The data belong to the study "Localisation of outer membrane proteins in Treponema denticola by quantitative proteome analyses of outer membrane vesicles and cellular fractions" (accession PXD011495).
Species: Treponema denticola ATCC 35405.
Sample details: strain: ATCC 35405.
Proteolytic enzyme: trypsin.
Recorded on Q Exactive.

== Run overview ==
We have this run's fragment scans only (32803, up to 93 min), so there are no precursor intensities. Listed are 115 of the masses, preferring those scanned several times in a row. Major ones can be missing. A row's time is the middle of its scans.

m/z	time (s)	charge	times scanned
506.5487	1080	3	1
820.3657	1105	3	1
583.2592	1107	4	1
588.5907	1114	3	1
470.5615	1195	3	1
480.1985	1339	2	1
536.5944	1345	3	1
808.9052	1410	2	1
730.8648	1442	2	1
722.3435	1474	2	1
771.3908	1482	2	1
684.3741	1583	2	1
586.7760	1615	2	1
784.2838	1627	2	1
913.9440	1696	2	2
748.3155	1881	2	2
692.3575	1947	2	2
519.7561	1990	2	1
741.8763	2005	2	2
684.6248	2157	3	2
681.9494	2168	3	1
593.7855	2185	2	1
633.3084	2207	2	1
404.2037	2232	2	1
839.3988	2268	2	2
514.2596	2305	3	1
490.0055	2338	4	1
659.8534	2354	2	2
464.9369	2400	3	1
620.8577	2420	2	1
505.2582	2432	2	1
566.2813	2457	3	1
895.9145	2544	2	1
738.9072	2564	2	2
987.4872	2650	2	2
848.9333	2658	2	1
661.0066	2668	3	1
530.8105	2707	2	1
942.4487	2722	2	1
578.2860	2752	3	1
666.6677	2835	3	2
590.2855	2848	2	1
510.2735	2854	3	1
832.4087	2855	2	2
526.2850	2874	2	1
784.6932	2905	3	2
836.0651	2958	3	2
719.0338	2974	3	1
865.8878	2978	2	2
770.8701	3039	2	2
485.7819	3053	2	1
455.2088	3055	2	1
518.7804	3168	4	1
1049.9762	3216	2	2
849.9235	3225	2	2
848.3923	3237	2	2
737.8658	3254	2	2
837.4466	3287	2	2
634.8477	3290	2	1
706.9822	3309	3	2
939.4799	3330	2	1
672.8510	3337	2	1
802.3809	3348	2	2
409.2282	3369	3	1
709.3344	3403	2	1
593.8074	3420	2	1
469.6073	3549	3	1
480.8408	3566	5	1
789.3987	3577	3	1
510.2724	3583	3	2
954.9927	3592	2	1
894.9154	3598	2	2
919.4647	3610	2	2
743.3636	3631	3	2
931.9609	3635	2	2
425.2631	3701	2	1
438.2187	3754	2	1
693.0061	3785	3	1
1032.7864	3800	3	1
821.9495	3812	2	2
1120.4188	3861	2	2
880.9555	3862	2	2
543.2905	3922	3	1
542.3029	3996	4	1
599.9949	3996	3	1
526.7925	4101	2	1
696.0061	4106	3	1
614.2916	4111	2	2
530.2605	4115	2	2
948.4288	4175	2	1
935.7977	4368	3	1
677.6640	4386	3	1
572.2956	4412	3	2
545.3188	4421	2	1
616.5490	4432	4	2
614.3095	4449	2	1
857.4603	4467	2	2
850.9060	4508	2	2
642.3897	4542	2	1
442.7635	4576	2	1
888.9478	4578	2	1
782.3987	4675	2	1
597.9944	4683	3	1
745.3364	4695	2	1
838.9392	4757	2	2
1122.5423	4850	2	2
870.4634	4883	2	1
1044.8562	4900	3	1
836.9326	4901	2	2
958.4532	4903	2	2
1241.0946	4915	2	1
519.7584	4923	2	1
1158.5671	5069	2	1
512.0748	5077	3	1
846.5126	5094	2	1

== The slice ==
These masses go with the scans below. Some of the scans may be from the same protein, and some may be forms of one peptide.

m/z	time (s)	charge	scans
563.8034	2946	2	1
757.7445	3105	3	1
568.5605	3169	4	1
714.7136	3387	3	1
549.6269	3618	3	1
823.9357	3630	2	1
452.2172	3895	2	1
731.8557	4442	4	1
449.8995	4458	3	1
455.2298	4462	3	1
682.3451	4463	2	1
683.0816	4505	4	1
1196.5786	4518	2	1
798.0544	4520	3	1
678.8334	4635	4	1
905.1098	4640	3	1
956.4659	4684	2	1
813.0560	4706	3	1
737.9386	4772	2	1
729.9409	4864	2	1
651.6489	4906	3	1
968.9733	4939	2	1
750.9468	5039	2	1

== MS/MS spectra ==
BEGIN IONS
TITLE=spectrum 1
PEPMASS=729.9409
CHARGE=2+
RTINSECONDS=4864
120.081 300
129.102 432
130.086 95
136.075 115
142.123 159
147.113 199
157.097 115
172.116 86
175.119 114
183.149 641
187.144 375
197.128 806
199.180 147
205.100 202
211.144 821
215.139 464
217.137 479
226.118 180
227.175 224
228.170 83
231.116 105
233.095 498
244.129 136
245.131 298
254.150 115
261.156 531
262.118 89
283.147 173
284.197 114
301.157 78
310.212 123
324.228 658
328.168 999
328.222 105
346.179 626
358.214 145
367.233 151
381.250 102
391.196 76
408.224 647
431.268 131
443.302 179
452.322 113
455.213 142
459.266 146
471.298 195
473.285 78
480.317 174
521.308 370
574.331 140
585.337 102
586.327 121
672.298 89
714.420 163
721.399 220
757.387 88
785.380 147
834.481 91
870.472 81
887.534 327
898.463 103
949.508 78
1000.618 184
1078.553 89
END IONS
Annotated peaks: b3-H2O = 328.168, internal PL = 211.144, b2-H2O = 197.128, internal PLL = 324.228, y3 = 408.224, internal PL-CO = 183.149, b3 = 346.179, y2 = 261.156, internal TM = 233.095, internal ML-CO = 217.137, b2 = 215.139, y1-H2O = 129.102, a2 = 187.144, y4 = 521.308, y8 = 887.534, immonium F = 120.081, internal ML = 245.131, internal LL = 227.175, internal TM-CO = 205.100, y1 = 147.113, internal PLLF = 471.298, y9 = 1000.618, y6-NH3 = 714.420, internal LGVP = 367.233, internal LL-CO = 199.180, b4 = 459.266, internal MLL = 358.214, y2-NH3 = 244.129, a4 = 431.268, internal VPL = 310.212, internal GVP = 254.150, internal GV = 157.097, internal LLG = 284.197, internal PLLFN = 585.337, y1-NH3 = 130.086, internal FN = 262.118, y3-NH3 = 391.196
Potential peptides: {"ITMLLGVPLLFNK": "99%"}
Protein: Long-chain-fatty-acid--CoA ligase, putative (TDE_0942, Q73P57)

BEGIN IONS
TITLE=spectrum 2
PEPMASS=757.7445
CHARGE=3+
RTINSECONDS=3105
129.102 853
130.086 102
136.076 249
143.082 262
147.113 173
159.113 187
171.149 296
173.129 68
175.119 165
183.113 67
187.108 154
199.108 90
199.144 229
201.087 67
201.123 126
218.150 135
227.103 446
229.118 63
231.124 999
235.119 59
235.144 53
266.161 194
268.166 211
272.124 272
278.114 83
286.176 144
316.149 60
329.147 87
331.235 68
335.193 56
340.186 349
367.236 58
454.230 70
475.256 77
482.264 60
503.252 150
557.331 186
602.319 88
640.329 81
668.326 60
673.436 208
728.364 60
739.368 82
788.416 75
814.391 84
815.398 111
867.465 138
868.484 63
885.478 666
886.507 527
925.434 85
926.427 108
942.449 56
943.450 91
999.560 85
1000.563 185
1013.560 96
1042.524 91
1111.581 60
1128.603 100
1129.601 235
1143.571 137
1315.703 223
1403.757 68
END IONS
Annotated peaks: y1-H2O = 129.102, y9 = 885.478, internal PEI = 340.186, immonium Y = 136.076, b2 = 266.161, y5 = 557.331, y1 = 147.113, internal PEIY = 503.252, b7 = 867.465, y2 = 218.150, y2-NH3 = 201.123, y1-NH3 = 130.086, y10 = 1013.560, internal PEIYV = 602.319, internal PSGS = 329.147, y8 = 788.416, y13 = 1403.757, y3 = 331.235
Potential peptides: {"KHPEIYVYNLKPSGSPELAK selected as M+1": "90%"}
Protein: Long-chain-fatty-acid--CoA ligase, putative (TDE_0942, Q73P57)

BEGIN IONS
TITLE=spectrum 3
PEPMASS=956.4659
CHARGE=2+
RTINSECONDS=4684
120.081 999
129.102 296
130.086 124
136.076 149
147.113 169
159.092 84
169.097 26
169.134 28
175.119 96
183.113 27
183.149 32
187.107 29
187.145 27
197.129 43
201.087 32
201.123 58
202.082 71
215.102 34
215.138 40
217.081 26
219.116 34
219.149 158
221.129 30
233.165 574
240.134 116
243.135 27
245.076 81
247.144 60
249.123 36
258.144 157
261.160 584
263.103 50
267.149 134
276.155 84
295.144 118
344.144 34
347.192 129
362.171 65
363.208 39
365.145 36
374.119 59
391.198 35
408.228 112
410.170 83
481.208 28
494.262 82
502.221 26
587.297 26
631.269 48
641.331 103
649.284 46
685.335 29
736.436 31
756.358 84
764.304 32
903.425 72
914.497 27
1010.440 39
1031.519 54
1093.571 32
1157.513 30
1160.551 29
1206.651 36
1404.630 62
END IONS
Annotated peaks: immonium F = 120.081, b2 = 261.160, a2 = 233.165, y1-H2O = 129.102, y1 = 147.113, internal FV-CO = 219.149, y2-H2O = 258.144, internal FF-CO = 267.149, y3 = 347.192, y1-NH3 = 130.086, internal FF = 295.144, b3 = 408.228, y5 = 641.331, y6 = 756.358, y2 = 276.155, internal FDF = 410.170, y4 = 494.262, internal DE = 245.076, y7 = 903.425, internal FVD = 362.171, y11 = 1404.630, internal FV = 247.144, internal DEE = 374.119, y8 = 1031.519, internal FD = 263.103, internal KFD = 391.198, internal VD = 215.102, internal VDE = 344.144, internal AE = 201.087, internal VD-CO = 187.107, internal DFFA = 481.208, internal DE-CO = 217.081
Potential peptides: {"LFFVDEEKFDFFAEK selected as M+1": "99%"}
Protein: Long-chain-fatty-acid--CoA ligase, putative (TDE_0942, Q73P57)

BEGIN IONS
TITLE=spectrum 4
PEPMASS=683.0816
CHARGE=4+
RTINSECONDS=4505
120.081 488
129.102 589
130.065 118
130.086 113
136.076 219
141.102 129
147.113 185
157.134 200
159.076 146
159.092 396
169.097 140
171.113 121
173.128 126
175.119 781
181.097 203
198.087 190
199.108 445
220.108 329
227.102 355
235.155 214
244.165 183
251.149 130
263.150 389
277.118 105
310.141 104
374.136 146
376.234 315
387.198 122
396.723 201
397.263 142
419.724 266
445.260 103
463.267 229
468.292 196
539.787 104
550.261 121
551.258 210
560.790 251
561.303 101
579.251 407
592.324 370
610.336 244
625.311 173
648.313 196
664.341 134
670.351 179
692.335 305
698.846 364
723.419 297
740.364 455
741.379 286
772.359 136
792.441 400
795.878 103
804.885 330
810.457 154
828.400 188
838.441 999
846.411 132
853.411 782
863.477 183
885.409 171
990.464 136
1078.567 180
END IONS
Annotated peaks: y14-CH4SO(2+) = 853.411, y1 = 175.119, immonium F = 120.081, y12-CH4SO(2+) = 740.364, immonium W = 159.092, y11(2+) = 698.846, y9(2+) = 560.790, immonium Y = 136.076, b5 = 648.313, b7-H2O = 828.400, y10(2+) = 625.311, y14(2+) = 885.409, internal PEM[+15.9949] = 374.136, y8-NH3 = 990.464, y12(2+) = 772.359, b7 = 846.411, y3 = 387.198, y4 = 550.261
Potential peptides: {"FKGEWPTLPEM[+15.9949]FEITAERYPDR selected as M+1": "90%"}
Protein: Long-chain-fatty-acid--CoA ligase, putative (TDE_0942, Q73P57)

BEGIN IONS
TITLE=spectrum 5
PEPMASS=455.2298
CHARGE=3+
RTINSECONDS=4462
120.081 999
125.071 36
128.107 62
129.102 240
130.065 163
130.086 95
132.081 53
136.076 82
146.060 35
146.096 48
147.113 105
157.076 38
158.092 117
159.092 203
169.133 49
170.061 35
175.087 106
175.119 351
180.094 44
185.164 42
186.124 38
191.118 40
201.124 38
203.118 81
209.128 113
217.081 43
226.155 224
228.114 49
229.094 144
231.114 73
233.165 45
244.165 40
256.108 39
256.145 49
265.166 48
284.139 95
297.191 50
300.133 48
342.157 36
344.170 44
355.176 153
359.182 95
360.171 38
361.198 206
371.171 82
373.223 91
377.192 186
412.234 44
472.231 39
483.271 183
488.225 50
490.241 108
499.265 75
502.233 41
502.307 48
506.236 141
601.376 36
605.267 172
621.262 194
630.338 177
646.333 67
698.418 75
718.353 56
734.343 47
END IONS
Annotated peaks: immonium F = 120.081, y1 = 175.119, b2 = 226.155, immonium W = 159.092, y4 = 621.262, y2 = 377.192, b4 = 483.271, b5 = 630.338, internal PWA = 355.176, y3 = 506.236, y1-NH3 = 158.092, b2-NH3 = 209.128, y2-H2O = 359.182, internal PW = 284.139, y3-H2O = 488.225, internal PW-CO = 256.145, y5 = 734.343, b3 = 412.234
Potential peptides: {"KPWAFLDEW[+15.9949]R": "65%"}
Protein: Long-chain-fatty-acid--CoA ligase, putative (TDE_0942, Q73P57), if the peptide is right

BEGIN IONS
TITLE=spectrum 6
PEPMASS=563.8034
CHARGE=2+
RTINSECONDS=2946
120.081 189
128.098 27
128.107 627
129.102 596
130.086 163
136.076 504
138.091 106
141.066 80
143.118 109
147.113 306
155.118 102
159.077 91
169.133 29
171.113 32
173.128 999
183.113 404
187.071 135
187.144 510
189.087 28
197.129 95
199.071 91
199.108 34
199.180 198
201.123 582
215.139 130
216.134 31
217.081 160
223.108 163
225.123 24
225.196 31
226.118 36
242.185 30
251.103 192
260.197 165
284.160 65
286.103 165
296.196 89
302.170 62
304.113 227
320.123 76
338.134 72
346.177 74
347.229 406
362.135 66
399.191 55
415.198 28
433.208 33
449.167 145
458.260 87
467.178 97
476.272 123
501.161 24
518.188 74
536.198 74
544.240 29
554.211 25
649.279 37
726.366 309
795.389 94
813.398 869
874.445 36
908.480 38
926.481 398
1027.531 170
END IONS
Annotated peaks: a2 = 173.128, y7 = 813.398, y1-H2O = 129.102, b2 = 201.123, internal TL-CO = 187.144, immonium Y = 136.076, y3 = 347.229, b2-H2O = 183.113, y8 = 926.481, y6 = 726.366, y1 = 147.113, internal SES = 304.113, internal SY = 251.103, y9 = 1027.531, internal SES-H2O = 286.103, y2 = 260.197, internal SY-CO = 223.108, y1-NH3 = 130.086, internal SE = 217.081, internal TL = 215.139, y4 = 476.272, internal SYSE = 467.178, internal TL-H2O = 197.129, y7-H2O = 795.389, internal SE-H2O = 199.071, b3-H2O = 296.196, y4-H2O = 458.260, internal SYS-H2O = 320.123, internal SYS = 338.134, internal TLS-H2O = 284.160, internal TLS = 302.170, y8-H2O = 908.480, y2-H2O = 242.185, internal SE-CO = 189.087
Potential peptides: {"VTLSYSESLK": "99%"}
Protein: Long-chain-fatty-acid--CoA ligase, putative (TDE_0942, Q73P57)

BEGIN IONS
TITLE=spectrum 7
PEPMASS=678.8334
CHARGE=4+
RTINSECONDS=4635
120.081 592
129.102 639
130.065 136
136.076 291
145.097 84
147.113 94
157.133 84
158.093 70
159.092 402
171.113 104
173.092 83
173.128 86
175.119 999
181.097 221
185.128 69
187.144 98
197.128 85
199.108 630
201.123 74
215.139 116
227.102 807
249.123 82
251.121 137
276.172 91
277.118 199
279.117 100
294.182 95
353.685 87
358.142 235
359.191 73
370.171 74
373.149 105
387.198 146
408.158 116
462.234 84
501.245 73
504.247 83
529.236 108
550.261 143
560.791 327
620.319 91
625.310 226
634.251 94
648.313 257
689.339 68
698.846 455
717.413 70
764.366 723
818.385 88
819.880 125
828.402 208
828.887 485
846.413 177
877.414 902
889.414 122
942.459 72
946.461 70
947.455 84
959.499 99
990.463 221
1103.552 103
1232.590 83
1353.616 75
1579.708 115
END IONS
Annotated peaks: y1 = 175.119, y14(2+) = 877.414, internal PE = 227.102, y12(2+) = 764.366, internal PT = 199.108, immonium F = 120.081, y13(2+) = 828.887, y11(2+) = 698.846, immonium W = 159.092, y9(2+) = 560.791, immonium Y = 136.076, b5 = 648.313, internal PEM = 358.142, y10(2+) = 625.310, internal PT-H2O = 181.097, y8-NH3 = 990.463, b7-H2O = 828.402, internal FE = 277.118, b7 = 846.413, y3 = 387.198, y4 = 550.261, internal MF-CO = 251.121, y13-H2O(2+) = 819.880, y7-NH3 = 889.414, internal TL = 215.139, internal EMF = 408.158, internal GEW = 373.149, internal PT-CO = 171.113, y9-NH3 = 1103.552, internal MF = 279.117, b8 = 959.499, internal TL-CO = 187.144, internal PEMFE = 634.251, a5 = 620.319, b2 = 276.172, y6-NH3 = 818.385, y5(2+) = 353.685, internal TL-H2O = 197.128, internal TA-CO = 145.097, b4 = 462.234, y10-NH3 = 1232.590, internal TA = 173.092, y8(2+) = 504.247, internal FE-CO = 249.123, y3-NH3 = 370.171, internal KGEW = 501.245, y1-NH3 = 158.093, y5-NH3 = 689.339
Potential peptides: {"FKGEWPTLPEMFEITAERYPDR": "98%"}
Protein: Long-chain-fatty-acid--CoA ligase, putative (TDE_0942, Q73P57)

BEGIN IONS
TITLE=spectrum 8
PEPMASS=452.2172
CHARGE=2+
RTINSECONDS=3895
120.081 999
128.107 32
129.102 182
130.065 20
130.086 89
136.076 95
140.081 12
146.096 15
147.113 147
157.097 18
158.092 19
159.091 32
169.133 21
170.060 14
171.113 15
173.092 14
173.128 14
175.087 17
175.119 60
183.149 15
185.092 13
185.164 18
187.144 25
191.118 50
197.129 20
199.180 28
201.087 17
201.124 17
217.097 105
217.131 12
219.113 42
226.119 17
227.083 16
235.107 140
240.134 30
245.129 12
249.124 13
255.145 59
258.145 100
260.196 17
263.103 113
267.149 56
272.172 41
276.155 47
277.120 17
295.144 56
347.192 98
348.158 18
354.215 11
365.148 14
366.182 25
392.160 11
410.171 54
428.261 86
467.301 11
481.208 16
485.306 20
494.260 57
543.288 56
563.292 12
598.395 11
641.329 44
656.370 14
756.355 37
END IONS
Annotated peaks: immonium F = 120.081, y1-H2O = 129.102, y1 = 147.113, a2 = 235.107, b2 = 263.103, y2-H2O = 258.145, y3 = 347.192, y1-NH3 = 130.086, y4 = 494.260, internal FF-CO = 267.149, internal FF = 295.144, b3 = 410.171, internal FA-CO = 191.118, y2 = 276.155, y5 = 641.329, internal FA = 219.113, y6 = 756.355, internal FFA = 366.182, internal FAE = 348.158, internal AE = 201.087, internal DFFA = 481.208, internal AE-CO = 173.092, b3-H2O = 392.160
Potential peptides: {"FDFFAEK": "99%"}
Protein: Long-chain-fatty-acid--CoA ligase, putative (TDE_0942, Q73P57)

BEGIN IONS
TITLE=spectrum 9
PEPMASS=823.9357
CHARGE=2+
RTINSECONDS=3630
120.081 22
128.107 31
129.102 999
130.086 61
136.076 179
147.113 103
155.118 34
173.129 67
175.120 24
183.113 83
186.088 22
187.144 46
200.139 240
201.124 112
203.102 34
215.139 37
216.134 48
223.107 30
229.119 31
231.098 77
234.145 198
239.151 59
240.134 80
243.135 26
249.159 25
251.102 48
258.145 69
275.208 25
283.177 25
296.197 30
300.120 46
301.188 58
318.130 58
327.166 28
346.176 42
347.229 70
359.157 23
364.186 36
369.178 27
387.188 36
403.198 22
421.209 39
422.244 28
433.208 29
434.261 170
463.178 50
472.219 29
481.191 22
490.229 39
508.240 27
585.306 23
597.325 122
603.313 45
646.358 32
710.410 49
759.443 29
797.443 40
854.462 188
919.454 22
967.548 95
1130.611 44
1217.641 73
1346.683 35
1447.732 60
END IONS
Annotated peaks: y1-H2O = 129.102, b2 = 200.139, y2 = 234.145, y8 = 854.462, immonium Y = 136.076, y4 = 434.261, y5 = 597.325, internal SL = 201.124, y1 = 147.113, y9 = 967.548, b2-NH3 = 183.113, internal IGS-H2O = 240.134, internal TE = 231.098, y11 = 1217.641, y3 = 347.229, internal IGS = 258.145, internal SL-CO = 173.129, y1-NH3 = 130.086, y13 = 1447.732, b3 = 301.188, internal TES = 318.130, y6 = 710.410, y2-H2O = 216.134, internal SY = 251.102, internal TES-H2O = 300.120, y10 = 1130.611, internal SYI-H2O = 346.176, y7 = 797.443, internal SYIG = 421.209, internal SYI = 364.186, y12 = 1346.683, internal TE-CO = 203.102, internal SY-CO = 223.107, b3-H2O = 283.177, internal TESY = 481.191, b9-H2O = 919.454
Potential peptides: {"AKTESYIGSLYSLSK": "99%"}
Protein: Long-chain-fatty-acid--CoA ligase, putative (TDE_0942, Q73P57)

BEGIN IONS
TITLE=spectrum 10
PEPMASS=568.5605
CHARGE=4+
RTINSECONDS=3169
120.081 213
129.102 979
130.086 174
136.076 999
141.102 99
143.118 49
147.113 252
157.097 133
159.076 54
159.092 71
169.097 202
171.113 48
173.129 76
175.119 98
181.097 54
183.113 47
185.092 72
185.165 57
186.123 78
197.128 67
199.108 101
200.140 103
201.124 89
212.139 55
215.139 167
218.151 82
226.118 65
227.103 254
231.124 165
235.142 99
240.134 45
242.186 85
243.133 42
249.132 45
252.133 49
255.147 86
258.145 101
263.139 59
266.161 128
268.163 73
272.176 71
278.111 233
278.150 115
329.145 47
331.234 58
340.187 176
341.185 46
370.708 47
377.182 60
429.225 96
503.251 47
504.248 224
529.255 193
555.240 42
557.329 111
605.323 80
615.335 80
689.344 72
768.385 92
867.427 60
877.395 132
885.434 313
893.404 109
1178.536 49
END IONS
Annotated peaks: immonium Y = 136.076, y1-H2O = 129.102, y1 = 147.113, internal PEI = 340.187, y1-NH3 = 130.086, b2 = 266.161, y5 = 557.329, y2-H2O = 200.140, y2-NH3 = 201.124, y2 = 218.151, internal VYN = 377.182, y3 = 331.234, internal PEIY = 503.251, internal PSGS = 329.145, b2-NH3 = 249.132, internal PSGSPE = 555.240
Potential peptides: {"KHPEIYVYNLKPSGSPELAK selected as M+1": "90%"}
Protein: Long-chain-fatty-acid--CoA ligase, putative (TDE_0942, Q73P57)

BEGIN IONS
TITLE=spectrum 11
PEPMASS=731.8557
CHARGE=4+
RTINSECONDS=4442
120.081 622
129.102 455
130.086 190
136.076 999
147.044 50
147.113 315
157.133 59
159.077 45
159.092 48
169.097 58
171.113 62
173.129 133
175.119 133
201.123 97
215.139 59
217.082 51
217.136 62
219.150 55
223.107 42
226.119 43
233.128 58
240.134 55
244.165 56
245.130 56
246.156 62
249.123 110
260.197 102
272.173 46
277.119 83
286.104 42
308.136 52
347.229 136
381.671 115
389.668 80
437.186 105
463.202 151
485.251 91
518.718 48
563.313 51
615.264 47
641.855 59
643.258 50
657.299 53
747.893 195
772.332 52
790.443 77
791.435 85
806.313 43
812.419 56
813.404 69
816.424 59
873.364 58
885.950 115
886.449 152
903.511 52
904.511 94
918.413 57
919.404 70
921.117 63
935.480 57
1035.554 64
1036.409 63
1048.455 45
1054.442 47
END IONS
Annotated peaks: immonium Y = 136.076, immonium F = 120.081, y1-H2O = 129.102, y1 = 147.113, y13(2+) = 747.893, y1-NH3 = 130.086, y15(2+) 13C = 886.449, y3 = 347.229, internal TV-CO = 173.129, y15(2+) = 885.950, internal FT = 249.123, y2 = 260.197, internal TV = 201.123, internal FE = 277.119, y7 = 813.404, y11(2+) = 641.855, internal TL = 215.139, a2 = 233.128, y16(2+) = 935.480, y14(2+) = 812.419, internal SE = 217.082, internal PDRNC[+57.0215] = 643.258, b8-H2O(2+) = 518.718, b8 = 1054.442
Potential peptides: {"YPDRNC[+57.0215]FTVFEPDRVTLSYSESLK selected as M+1": "90%"}
Protein: Long-chain-fatty-acid--CoA ligase, putative (TDE_0942, Q73P57)

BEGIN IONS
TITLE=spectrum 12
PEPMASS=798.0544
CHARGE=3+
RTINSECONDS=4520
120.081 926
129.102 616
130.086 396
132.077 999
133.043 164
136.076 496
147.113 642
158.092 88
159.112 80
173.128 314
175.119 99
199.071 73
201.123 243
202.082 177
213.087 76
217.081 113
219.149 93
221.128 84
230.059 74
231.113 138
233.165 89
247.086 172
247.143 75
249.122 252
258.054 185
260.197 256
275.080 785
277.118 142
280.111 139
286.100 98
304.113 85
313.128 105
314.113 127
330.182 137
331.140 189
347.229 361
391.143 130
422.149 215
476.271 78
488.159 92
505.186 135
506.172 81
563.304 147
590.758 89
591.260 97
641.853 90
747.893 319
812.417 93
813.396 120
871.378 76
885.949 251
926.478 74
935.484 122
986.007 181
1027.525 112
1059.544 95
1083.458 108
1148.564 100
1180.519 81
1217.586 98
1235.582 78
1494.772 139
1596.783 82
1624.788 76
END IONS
Relative to scan 6, this peptide measures about 1265.55 Da heavier. Shared peaks include scan 6's y1, y2, y3, y4, y7, y8 and y9.
Annotated peaks: immonium F = 120.081, b2 = 275.080, y1 = 147.113, y1-H2O = 129.102, immonium Y = 136.076, y1-NH3 = 130.086, y3 = 347.229, y13(2+) = 747.893, internal TV-CO = 173.128, y2 = 260.197, internal FT = 249.122, y15(2+) = 885.949, internal TV = 201.123, b3 = 422.149, b2-NH3 = 258.054, y17(2+) = 986.007, a2 = 247.086, immonium C(cam) = 133.043, y5 = 563.304, internal FE = 277.118, y13 = 1494.772, internal FT-H2O = 231.113, b4-H2O = 505.186, y16(2+) = 935.484, y7 = 813.396, internal SE = 217.081, y9 = 1027.525, y18(2+) = 1059.544, y14(2+) = 812.417, internal VF-CO = 219.149, y11(2+) = 641.853, internal SES = 304.113, internal FT-CO = 221.128, b4-NH3 = 506.172, y4 = 476.271, internal PD = 213.087, internal VF = 247.143, y8 = 926.478, internal SE-H2O = 199.071
Potential peptides: {"NC[+57.0215]FTVFEPDRVTLSYSESLK": "99%"}
Protein: Long-chain-fatty-acid--CoA ligase, putative (TDE_0942, Q73P57)

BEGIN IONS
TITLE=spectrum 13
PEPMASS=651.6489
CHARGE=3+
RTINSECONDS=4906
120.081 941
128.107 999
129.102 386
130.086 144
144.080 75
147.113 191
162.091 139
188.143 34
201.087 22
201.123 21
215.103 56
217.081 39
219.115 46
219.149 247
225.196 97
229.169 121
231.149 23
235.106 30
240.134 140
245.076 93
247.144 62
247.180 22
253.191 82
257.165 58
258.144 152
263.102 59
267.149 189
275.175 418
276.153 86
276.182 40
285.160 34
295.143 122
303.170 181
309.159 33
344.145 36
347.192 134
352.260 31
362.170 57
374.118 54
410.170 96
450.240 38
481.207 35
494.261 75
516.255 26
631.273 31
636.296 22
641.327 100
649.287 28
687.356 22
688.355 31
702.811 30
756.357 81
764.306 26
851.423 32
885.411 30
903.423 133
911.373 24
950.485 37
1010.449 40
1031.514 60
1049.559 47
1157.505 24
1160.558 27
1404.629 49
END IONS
Compared with scan 8, this peptide measures about 1049.51 Da heavier. The peaks in common include that scan's y1, y2, y3, y4, y5 and y6.
Annotated peaks: a1 = 128.107, immonium F = 120.081, a2 = 275.175, y1-H2O = 129.102, internal FV-CO = 219.149, y1 = 147.113, internal FF-CO = 267.149, b2 = 303.170, y2-H2O = 258.144, y1-NH3 = 130.086, y3 = 347.192, y7 = 903.423, internal FF = 295.143, y5 = 641.327, internal FDF = 410.170, internal DE = 245.076, y2 = 276.153, y6 = 756.357, y4 = 494.261, internal FV = 247.144, y8 = 1031.514, internal FD = 263.102, internal FVD = 362.170, internal VD = 215.103, internal DEE = 374.118, y11 = 1404.629, internal DE-CO = 217.081, b3 = 450.240, internal VDE = 344.145, internal DFFA = 481.207, b2-H2O = 285.160, internal FD-CO = 235.106, y11(2+) = 702.811, y7-H2O = 885.411, y9 = 1160.558, y10-H2O(2+) = 636.296, internal AE = 201.087
Potential peptides: {"[+42.0106]-LFFVDEEKFDFFAEK": "85%"}
Protein: Long-chain-fatty-acid--CoA ligase, putative (TDE_0942, Q73P57)

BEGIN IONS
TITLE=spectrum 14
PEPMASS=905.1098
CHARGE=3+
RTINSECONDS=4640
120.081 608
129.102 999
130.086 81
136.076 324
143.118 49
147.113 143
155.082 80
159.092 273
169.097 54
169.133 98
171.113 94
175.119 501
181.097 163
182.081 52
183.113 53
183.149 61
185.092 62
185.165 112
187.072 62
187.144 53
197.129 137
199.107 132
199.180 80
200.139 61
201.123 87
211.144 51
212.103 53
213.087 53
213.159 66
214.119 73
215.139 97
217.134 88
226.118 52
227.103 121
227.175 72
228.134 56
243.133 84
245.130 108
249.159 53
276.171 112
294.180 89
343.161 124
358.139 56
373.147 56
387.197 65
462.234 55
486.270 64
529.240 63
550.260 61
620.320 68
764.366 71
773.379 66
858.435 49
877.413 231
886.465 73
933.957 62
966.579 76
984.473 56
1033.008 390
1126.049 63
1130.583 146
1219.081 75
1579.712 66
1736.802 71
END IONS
Annotated peaks: immonium F = 120.081, y1 = 175.119, y17(2+) = 1033.008, immonium Y = 136.076, immonium W = 159.092, y14(2+) = 877.413, b2 = 276.171, y20(2+) = 1219.081, y14-NH3 = 1736.802, y12(2+) = 764.366, y3 = 387.197, y18(2+) = 1126.049, y15(2+) = 933.957, y4 = 550.260, y16(2+) = 984.473, b4 = 462.234
Potential peptides: {"FKGEWPTLPEMFEITAERYPDR selected as M+1": "90%"}
Protein: Long-chain-fatty-acid--CoA ligase, putative (TDE_0942, Q73P57)

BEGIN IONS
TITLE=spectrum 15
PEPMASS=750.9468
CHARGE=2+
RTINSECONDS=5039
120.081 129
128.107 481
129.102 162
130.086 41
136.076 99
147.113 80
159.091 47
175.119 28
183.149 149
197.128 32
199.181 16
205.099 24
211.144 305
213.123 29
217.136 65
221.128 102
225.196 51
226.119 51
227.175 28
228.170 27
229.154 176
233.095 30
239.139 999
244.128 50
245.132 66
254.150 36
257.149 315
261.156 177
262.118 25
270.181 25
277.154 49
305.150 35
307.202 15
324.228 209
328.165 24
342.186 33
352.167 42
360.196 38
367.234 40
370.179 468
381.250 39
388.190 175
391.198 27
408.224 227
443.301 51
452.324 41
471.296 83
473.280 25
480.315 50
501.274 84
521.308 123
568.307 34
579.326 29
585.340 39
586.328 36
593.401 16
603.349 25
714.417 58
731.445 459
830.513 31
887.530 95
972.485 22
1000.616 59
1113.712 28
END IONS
Compared with scan 1, the neutral mass is about 42.01 Da heavier. The peaks in common include scan 1's y1, y2, y3, y4, y8 and y9. Moved by the same mass: scan 1's b2 to 257.149, b3 to 388.190, b4 to 501.274.
Annotated peaks: b2-H2O = 239.139, a1 = 128.107, b3-H2O = 370.179, y6 = 731.445, b2 = 257.149, internal PL = 211.144, y3 = 408.224, internal PLL = 324.228, y2 = 261.156, a2 = 229.154, b3 = 388.190, y1-H2O = 129.102, internal PL-CO = 183.149, immonium F = 120.081, y4 = 521.308, y8 = 887.530, b4 = 501.274, internal PLLF = 471.296, y1 = 147.113, internal ML = 245.132, internal ML-CO = 217.136, y9 = 1000.616, y6-NH3 = 714.417, y2-NH3 = 244.128, y1-NH3 = 130.086, internal LGVP = 367.234, internal PLLFN = 585.340, a3 = 360.196, internal GVP = 254.150, internal VP = 197.128, y7 = 830.513, internal TM = 233.095, y10 = 1113.712, internal LL = 227.175, y3-NH3 = 391.198, a4 = 473.280, internal LGV = 270.181, internal FN = 262.118, internal TM-CO = 205.099, internal LL-CO = 199.181
Potential peptides: {"[+42.0106]-ITMLLGVPLLFNK": "90%"}
Protein: Long-chain-fatty-acid--CoA ligase, putative (TDE_0942, Q73P57)

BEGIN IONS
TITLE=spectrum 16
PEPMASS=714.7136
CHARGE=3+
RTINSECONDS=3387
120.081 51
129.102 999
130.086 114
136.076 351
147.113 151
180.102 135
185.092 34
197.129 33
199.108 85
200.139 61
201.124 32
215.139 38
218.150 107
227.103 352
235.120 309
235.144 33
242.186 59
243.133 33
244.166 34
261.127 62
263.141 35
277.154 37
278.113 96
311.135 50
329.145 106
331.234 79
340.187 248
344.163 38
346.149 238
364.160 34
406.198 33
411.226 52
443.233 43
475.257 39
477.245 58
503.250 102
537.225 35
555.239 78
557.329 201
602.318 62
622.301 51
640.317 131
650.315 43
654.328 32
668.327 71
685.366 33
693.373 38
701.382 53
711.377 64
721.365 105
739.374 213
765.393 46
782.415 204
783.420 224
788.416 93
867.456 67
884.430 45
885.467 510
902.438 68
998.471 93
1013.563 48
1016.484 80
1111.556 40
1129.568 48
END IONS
Annotated peaks: y1-H2O = 129.102, y9 = 885.467, internal PE = 227.103, immonium Y = 136.076, b2 = 235.120, internal PEI = 340.187, b3-H2O = 346.149, b6 = 739.374, y5 = 557.329, y1 = 147.113, y1-NH3 = 130.086, y2 = 218.150, internal PSGS = 329.145, internal PEIY = 503.250, internal YN = 278.113, y8 = 788.416, b8-H2O = 998.471, internal PE-CO = 199.108, b8 = 1016.484, y3 = 331.234, internal PSGSPE = 555.239, b7 = 902.438, y9-H2O = 867.456, internal PEIYV = 602.318, y2-H2O = 200.139, internal LK = 242.186, b4 = 477.245, y7 = 701.382, internal PELA = 411.226, b5-H2O = 622.301, b9 = 1129.568, y10 = 1013.563, b7-H2O = 884.430, y9(2+) = 443.233, b9-H2O = 1111.556, y13-H2O(2+) = 693.373, internal EI-CO = 215.139, internal IY = 277.154, internal YV = 263.141, b3 = 364.160, internal PS = 185.092, internal YV-CO = 235.144, internal EI = 243.133, internal EIY = 406.198, y2-NH3 = 201.124
Potential peptides: {"HPEIYVYNLKPSGSPELAK": "99%"}
Protein: Long-chain-fatty-acid--CoA ligase, putative (TDE_0942, Q73P57)

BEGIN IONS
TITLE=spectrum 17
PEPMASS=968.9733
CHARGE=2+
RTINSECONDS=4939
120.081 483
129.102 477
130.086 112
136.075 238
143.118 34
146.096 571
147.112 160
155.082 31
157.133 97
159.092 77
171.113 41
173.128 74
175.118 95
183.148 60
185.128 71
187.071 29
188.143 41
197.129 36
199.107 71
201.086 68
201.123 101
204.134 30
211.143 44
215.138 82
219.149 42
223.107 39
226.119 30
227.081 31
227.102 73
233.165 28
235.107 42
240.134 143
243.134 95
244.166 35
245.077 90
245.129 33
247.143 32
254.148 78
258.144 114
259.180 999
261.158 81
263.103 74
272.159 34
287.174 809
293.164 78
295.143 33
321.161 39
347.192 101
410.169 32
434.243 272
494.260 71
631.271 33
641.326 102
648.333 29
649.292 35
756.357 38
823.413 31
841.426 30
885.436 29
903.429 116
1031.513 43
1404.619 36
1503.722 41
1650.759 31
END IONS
Relative to scan 13, the neutral mass is about 15.99 Da lighter. Recurring here: scan 13's y1, y3, y4, y5, y6, y7, y8 and y11. Moved by the same mass: scan 13's b2 to 287.174, b3 to 434.243.
Annotated peaks: a2 = 259.180, b2 = 287.174, immonium F = 120.081, y1-H2O = 129.102, b3 = 434.243, y1 = 147.112, y7 = 903.429, y2-H2O = 258.144, y1-NH3 = 130.086, y5 = 641.326, y3 = 347.192, internal DE = 245.077, internal FD = 263.103, y4 = 494.260, internal AE = 201.086, y8 = 1031.513, internal FV-CO = 219.149, internal FD-CO = 235.107, y6 = 756.357, y11 = 1404.619, internal FF = 295.143, internal FDF = 410.169, internal FV = 247.143, y13 = 1650.759, b5 = 648.333
Potential peptides: {"[+26.0157]-LFFVDEEKFDFFAEK": "90%"}
Protein: Long-chain-fatty-acid--CoA ligase, putative (TDE_0942, Q73P57)

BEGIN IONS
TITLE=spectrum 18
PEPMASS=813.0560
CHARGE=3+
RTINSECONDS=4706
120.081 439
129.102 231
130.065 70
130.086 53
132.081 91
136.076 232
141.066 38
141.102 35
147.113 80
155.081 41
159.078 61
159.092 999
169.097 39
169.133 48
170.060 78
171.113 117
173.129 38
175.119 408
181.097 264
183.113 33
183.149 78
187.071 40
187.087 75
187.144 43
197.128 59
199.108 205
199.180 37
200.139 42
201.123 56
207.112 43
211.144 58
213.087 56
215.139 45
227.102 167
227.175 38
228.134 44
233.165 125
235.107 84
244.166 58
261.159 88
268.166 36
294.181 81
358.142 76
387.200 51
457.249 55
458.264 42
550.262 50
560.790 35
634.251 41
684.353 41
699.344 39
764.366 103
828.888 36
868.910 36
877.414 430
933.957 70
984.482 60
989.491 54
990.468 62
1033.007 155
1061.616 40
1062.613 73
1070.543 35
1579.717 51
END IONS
Against scan 7, this peptide measures about 275.16 Da lighter. Recurring here: that scan's y1, y3, y4, y9(2+), y12(2+), y13(2+) and y14(2+). Moved by the same mass: that scan's b4 to 187.071 (b2 here).
Annotated peaks: immonium W = 159.092, immonium F = 120.081, y14(2+) = 877.414, y1 = 175.119, internal PT-H2O = 181.097, immonium Y = 136.076, internal PT = 199.108, internal PE = 227.102, y17(2+) = 1033.007, internal PT-CO = 171.113, y12(2+) = 764.366, internal LP-CO = 183.149, internal PEM = 358.142, y15(2+) = 933.957, y8-NH3 = 990.468, a2 = 159.078, y16(2+) = 984.482, internal TL-H2O = 197.128, internal LP = 211.144, internal PD = 213.087, y3 = 387.200, y4 = 550.262, internal TL = 215.139, internal TL-CO = 187.144, internal PEMFE = 634.251, b2 = 187.071, y13(2+) = 828.888, y9(2+) = 560.790
Potential peptides: {"GEWPTLPEMFEITAERYPDR": "99%"}
Protein: Long-chain-fatty-acid--CoA ligase, putative (TDE_0942, Q73P57)

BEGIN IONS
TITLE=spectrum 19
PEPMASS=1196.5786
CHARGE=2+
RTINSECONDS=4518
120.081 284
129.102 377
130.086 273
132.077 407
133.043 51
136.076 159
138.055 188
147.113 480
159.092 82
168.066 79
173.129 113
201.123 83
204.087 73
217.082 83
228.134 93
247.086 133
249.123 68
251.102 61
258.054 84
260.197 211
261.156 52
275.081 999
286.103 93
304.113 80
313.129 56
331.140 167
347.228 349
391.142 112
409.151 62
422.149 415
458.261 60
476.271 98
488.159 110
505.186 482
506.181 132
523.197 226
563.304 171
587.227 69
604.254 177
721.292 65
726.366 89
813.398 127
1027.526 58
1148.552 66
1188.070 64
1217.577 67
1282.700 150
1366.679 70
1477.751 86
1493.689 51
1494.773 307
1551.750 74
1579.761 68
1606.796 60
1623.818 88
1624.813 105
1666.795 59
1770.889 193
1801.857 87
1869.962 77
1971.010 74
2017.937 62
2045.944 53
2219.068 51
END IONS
Same neutral mass as scan 12, at another charge and at about the same time. Shared peaks include scan 12's y1, y2, y3, y4, y5, y7, y9 and y13.
Annotated peaks: b2 = 275.081, b4-H2O = 505.186, y1 = 147.113, b3 = 422.149, y1-H2O = 129.102, y3 = 347.228, y13 = 1494.773, immonium F = 120.081, y1-NH3 = 130.086, b4 = 523.197, y2 = 260.197, y15 = 1770.889, b5-H2O = 604.254, y5 = 563.304, immonium Y = 136.076, y11 = 1282.700, a2 = 247.086, y7 = 813.398, internal TV-CO = 173.129, internal C[+57.0215]FT-H2O = 391.142, y14 13C = 1624.813, y4 = 476.271, internal SES-H2O = 286.103, y6 = 726.366, y14 = 1623.818, y13-NH3 = 1477.751, b2-NH3 = 258.054, internal TV = 201.123, internal SE = 217.082, internal SES = 304.113, y16 = 1869.962, y17 = 1971.010, internal FT = 249.123, b13 = 1579.761, parent-NH3(2+) = 1188.070, internal C[+57.0215]FT = 409.151, internal SY = 251.102, y4-H2O = 458.261, y14-NH3 = 1606.796, b14 = 1666.795, y9 = 1027.526, immonium C(cam) = 133.043
Potential peptides: {"NC[+57.0215]FTVFEPDRVTLSYSESLK": "99%"}
Protein: Long-chain-fatty-acid--CoA ligase, putative (TDE_0942, Q73P57)

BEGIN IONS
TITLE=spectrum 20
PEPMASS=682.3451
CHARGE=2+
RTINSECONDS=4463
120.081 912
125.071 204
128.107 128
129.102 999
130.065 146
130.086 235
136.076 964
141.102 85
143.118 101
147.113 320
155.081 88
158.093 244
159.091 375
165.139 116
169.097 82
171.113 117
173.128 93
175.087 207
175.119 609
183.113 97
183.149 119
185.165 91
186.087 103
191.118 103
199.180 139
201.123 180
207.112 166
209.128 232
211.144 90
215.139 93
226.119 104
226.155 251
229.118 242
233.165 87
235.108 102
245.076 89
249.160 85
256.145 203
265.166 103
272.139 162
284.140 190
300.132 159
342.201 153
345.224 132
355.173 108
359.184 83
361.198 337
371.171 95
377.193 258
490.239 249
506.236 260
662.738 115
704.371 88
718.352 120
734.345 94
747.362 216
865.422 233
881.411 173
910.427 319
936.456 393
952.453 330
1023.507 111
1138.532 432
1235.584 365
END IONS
Annotated peaks: immonium F = 120.081, y1 = 175.119, y8 = 1138.532, immonium W = 159.091, y9 = 1235.584, y7 = 952.453, y3 = 506.236, y2 = 377.193, b2 = 226.155, y1-NH3 = 158.093, b2-NH3 = 209.128, y6 = 881.411, y5 = 734.345, y2-H2O = 359.184
Potential peptides: {"KPWAFLDEW[+15.9949]R": "40%", "KPW[+15.9949]AFLDEWR": "35%"}
These differ only in where the modification sits.
Protein: Long-chain-fatty-acid--CoA ligase, putative (TDE_0942, Q73P57), if the peptide is right

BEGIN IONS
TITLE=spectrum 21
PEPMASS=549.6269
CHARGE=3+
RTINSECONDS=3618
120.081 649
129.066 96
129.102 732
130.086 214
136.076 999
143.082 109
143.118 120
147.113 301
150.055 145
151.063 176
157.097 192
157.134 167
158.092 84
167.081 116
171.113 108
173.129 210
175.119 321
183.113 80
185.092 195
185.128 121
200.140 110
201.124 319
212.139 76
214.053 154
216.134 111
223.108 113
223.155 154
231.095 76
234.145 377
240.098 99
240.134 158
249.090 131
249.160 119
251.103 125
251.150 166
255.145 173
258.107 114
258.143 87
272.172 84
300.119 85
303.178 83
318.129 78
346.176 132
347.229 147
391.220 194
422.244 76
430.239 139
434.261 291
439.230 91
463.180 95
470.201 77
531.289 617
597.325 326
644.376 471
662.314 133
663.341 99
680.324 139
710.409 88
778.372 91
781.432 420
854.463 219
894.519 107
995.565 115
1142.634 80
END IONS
The same neutral mass as scan 9, in a different charge state and at about the same time. The peaks in common include that scan's b2, y1, y2, y3, y4, y5, y6 and y8.
Annotated peaks: immonium Y = 136.076, y1-H2O = 129.102, y2 = 234.145, y5 = 597.325, y1 = 147.113, y4 = 434.261, y8 = 854.463, y1-NH3 = 130.086, internal IGS-H2O = 240.134, y3 = 347.229, b6 = 680.324, b6-H2O = 662.314, y2-H2O = 216.134, b2 = 200.140, y6 = 710.409, internal IGS = 258.143, internal TES-H2O = 300.119, b2-NH3 = 183.113, internal TES = 318.129
Potential peptides: {"AKTESYIGSLYSLSK": "99%"}
Protein: Long-chain-fatty-acid--CoA ligase, putative (TDE_0942, Q73P57)

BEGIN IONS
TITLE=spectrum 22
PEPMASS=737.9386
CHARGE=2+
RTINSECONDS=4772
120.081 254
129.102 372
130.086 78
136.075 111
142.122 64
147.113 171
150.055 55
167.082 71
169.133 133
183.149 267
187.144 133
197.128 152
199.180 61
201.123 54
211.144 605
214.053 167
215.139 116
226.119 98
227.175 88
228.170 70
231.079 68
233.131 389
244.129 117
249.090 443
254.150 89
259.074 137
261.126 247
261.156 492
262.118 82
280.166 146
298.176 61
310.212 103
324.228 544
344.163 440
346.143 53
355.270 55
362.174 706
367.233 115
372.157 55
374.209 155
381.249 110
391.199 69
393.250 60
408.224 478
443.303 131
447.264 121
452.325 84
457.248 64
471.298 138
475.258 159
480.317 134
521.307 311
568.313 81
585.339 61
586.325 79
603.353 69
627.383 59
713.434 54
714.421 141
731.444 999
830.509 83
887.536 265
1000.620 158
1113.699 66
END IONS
Relative to scan 1, the neutral mass is about 16.00 Da heavier. Recurring here: scan 1's b2, y1, y2, y3, y4, y8 and y9. Moved by the same mass: that scan's b3 to 362.174, b4 to 475.258.
Annotated peaks: y6 = 731.444, b3 = 362.174, internal PL = 211.144, internal PLL = 324.228, y2 = 261.156, y3 = 408.224, internal TM[+15.9949] = 249.090, b3-H2O = 344.163, internal M[+15.9949]L-CO = 233.131, y1-H2O = 129.102, y4 = 521.307, internal PL-CO = 183.149, y8 = 887.536, immonium F = 120.081, internal M[+15.9949]L = 261.126, y1 = 147.113, b4 = 475.258, y9 = 1000.620, internal M[+15.9949]LL = 374.209, b2-H2O = 197.128, y6-NH3 = 714.421, internal PLLF = 471.298, a2 = 187.144, a4 = 447.264, y2-NH3 = 244.129, b2 = 215.139, internal LGVP = 367.233, internal VPL = 310.212, internal GVP = 254.150, internal LL = 227.175, y7 = 830.509, internal FN = 262.118, y1-NH3 = 130.086, y3-NH3 = 391.199, internal TM[+15.9949]-H2O = 231.079, y10 = 1113.699, b4-H2O = 457.248, internal PLLFN = 585.339, internal LL-CO = 199.180, b3-CH4SO = 298.176
Potential peptides: {"ITM[+15.9949]LLGVPLLFNK": "99%"}
Protein: Long-chain-fatty-acid--CoA ligase, putative (TDE_0942, Q73P57)

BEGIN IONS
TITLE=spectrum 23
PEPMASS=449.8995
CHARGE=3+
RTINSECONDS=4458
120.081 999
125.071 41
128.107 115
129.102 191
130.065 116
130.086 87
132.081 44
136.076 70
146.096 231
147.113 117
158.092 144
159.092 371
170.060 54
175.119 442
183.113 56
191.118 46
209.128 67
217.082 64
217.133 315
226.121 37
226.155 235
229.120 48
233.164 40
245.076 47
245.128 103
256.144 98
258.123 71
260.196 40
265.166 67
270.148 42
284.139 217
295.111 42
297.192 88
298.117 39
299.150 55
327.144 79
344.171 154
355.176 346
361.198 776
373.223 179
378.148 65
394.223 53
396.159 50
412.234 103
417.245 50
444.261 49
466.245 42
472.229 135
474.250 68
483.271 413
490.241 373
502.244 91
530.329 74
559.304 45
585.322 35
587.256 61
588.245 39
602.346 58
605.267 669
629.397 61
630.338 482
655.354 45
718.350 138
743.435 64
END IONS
Annotated peaks: immonium F = 120.081, y2 = 361.198, y4 = 605.267, b5 = 630.338, y1 = 175.119, b4 = 483.271, y3 = 490.241, immonium W = 159.092, internal PWA = 355.176, b2 = 226.155, internal PW = 284.139, y2-NH3 = 344.171, y1-NH3 = 158.092, y5 = 718.350, y3-H2O = 472.229, b3 = 412.234, internal PW-CO = 256.144, internal PWAF = 502.244, internal WA = 258.123, b2-NH3 = 209.128, internal DE-CO = 217.082, y4-H2O = 587.256, a5 = 602.346, b3-H2O = 394.223, internal LD = 229.120, internal DE = 245.076, b4-NH3 = 466.245, y4-NH3 = 588.245
Potential peptides: {"KPWAFLDEWR": "99%"}
Protein: Long-chain-fatty-acid--CoA ligase, putative (TDE_0942, Q73P57)

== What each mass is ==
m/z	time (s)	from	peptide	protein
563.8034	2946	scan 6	VTLSYSESLK	Long-chain-fatty-acid--CoA ligase, putative (Q73P57)
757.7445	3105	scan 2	KHPEIYVYNLKPSGSPELAK selected as M+1	Long-chain-fatty-acid--CoA ligase, putative (Q73P57)
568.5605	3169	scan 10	KHPEIYVYNLKPSGSPELAK selected as M+1	Long-chain-fatty-acid--CoA ligase, putative (Q73P57)
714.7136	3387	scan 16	HPEIYVYNLKPSGSPELAK	Long-chain-fatty-acid--CoA ligase, putative (Q73P57)
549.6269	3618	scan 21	AKTESYIGSLYSLSK	Long-chain-fatty-acid--CoA ligase, putative (Q73P57)
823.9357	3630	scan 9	AKTESYIGSLYSLSK	Long-chain-fatty-acid--CoA ligase, putative (Q73P57)
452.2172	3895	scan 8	FDFFAEK	Long-chain-fatty-acid--CoA ligase, putative (Q73P57)
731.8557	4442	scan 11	YPDRNC[+57.0215]FTVFEPDRVTLSYSESLK selected as M+1	Long-chain-fatty-acid--CoA ligase, putative (Q73P57)
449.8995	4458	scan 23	KPWAFLDEWR	Long-chain-fatty-acid--CoA ligase, putative (Q73P57)
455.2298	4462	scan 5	KPWAFLDEW[+15.9949]R (uncertain)	Long-chain-fatty-acid--CoA ligase, putative (Q73P57), if the peptide is right
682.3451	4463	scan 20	KPWAFLDEW[+15.9949]R (only a guess)	Long-chain-fatty-acid--CoA ligase, putative (Q73P57), if the peptide is right
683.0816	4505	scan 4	FKGEWPTLPEM[+15.9949]FEITAERYPDR selected as M+1	Long-chain-fatty-acid--CoA ligase, putative (Q73P57)
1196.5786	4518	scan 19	NC[+57.0215]FTVFEPDRVTLSYSESLK	Long-chain-fatty-acid--CoA ligase, putative (Q73P57)
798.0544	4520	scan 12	NC[+57.0215]FTVFEPDRVTLSYSESLK	Long-chain-fatty-acid--CoA ligase, putative (Q73P57)
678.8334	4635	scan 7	FKGEWPTLPEMFEITAERYPDR	Long-chain-fatty-acid--CoA ligase, putative (Q73P57)
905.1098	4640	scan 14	FKGEWPTLPEMFEITAERYPDR selected as M+1	Long-chain-fatty-acid--CoA ligase, putative (Q73P57)
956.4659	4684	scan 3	LFFVDEEKFDFFAEK selected as M+1	Long-chain-fatty-acid--CoA ligase, putative (Q73P57)
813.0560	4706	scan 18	GEWPTLPEMFEITAERYPDR	Long-chain-fatty-acid--CoA ligase, putative (Q73P57)
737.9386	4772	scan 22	ITM[+15.9949]LLGVPLLFNK	Long-chain-fatty-acid--CoA ligase, putative (Q73P57)
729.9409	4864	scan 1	ITMLLGVPLLFNK	Long-chain-fatty-acid--CoA ligase, putative (Q73P57)
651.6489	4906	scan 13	[+42.0106]-LFFVDEEKFDFFAEK	Long-chain-fatty-acid--CoA ligase, putative (Q73P57)
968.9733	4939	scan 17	[+26.0157]-LFFVDEEKFDFFAEK	Long-chain-fatty-acid--CoA ligase, putative (Q73P57)
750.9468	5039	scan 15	[+42.0106]-ITMLLGVPLLFNK	Long-chain-fatty-acid--CoA ligase, putative (Q73P57)

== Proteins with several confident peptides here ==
- Scans 1, 2, 3, 4, 6, 7, 8, 9, 10, 11, 12, 13, 14, 15, 16, 17, 18, 19, 21, 22 and 23: 12 peptides of Long-chain-fatty-acid--CoA ligase, putative (TDE_0942, Q73P57). These scans cover residues 7-16, 20-61, 128-177 and 271-283 of its 575 residues. Scans 5 and 20 may belong here too.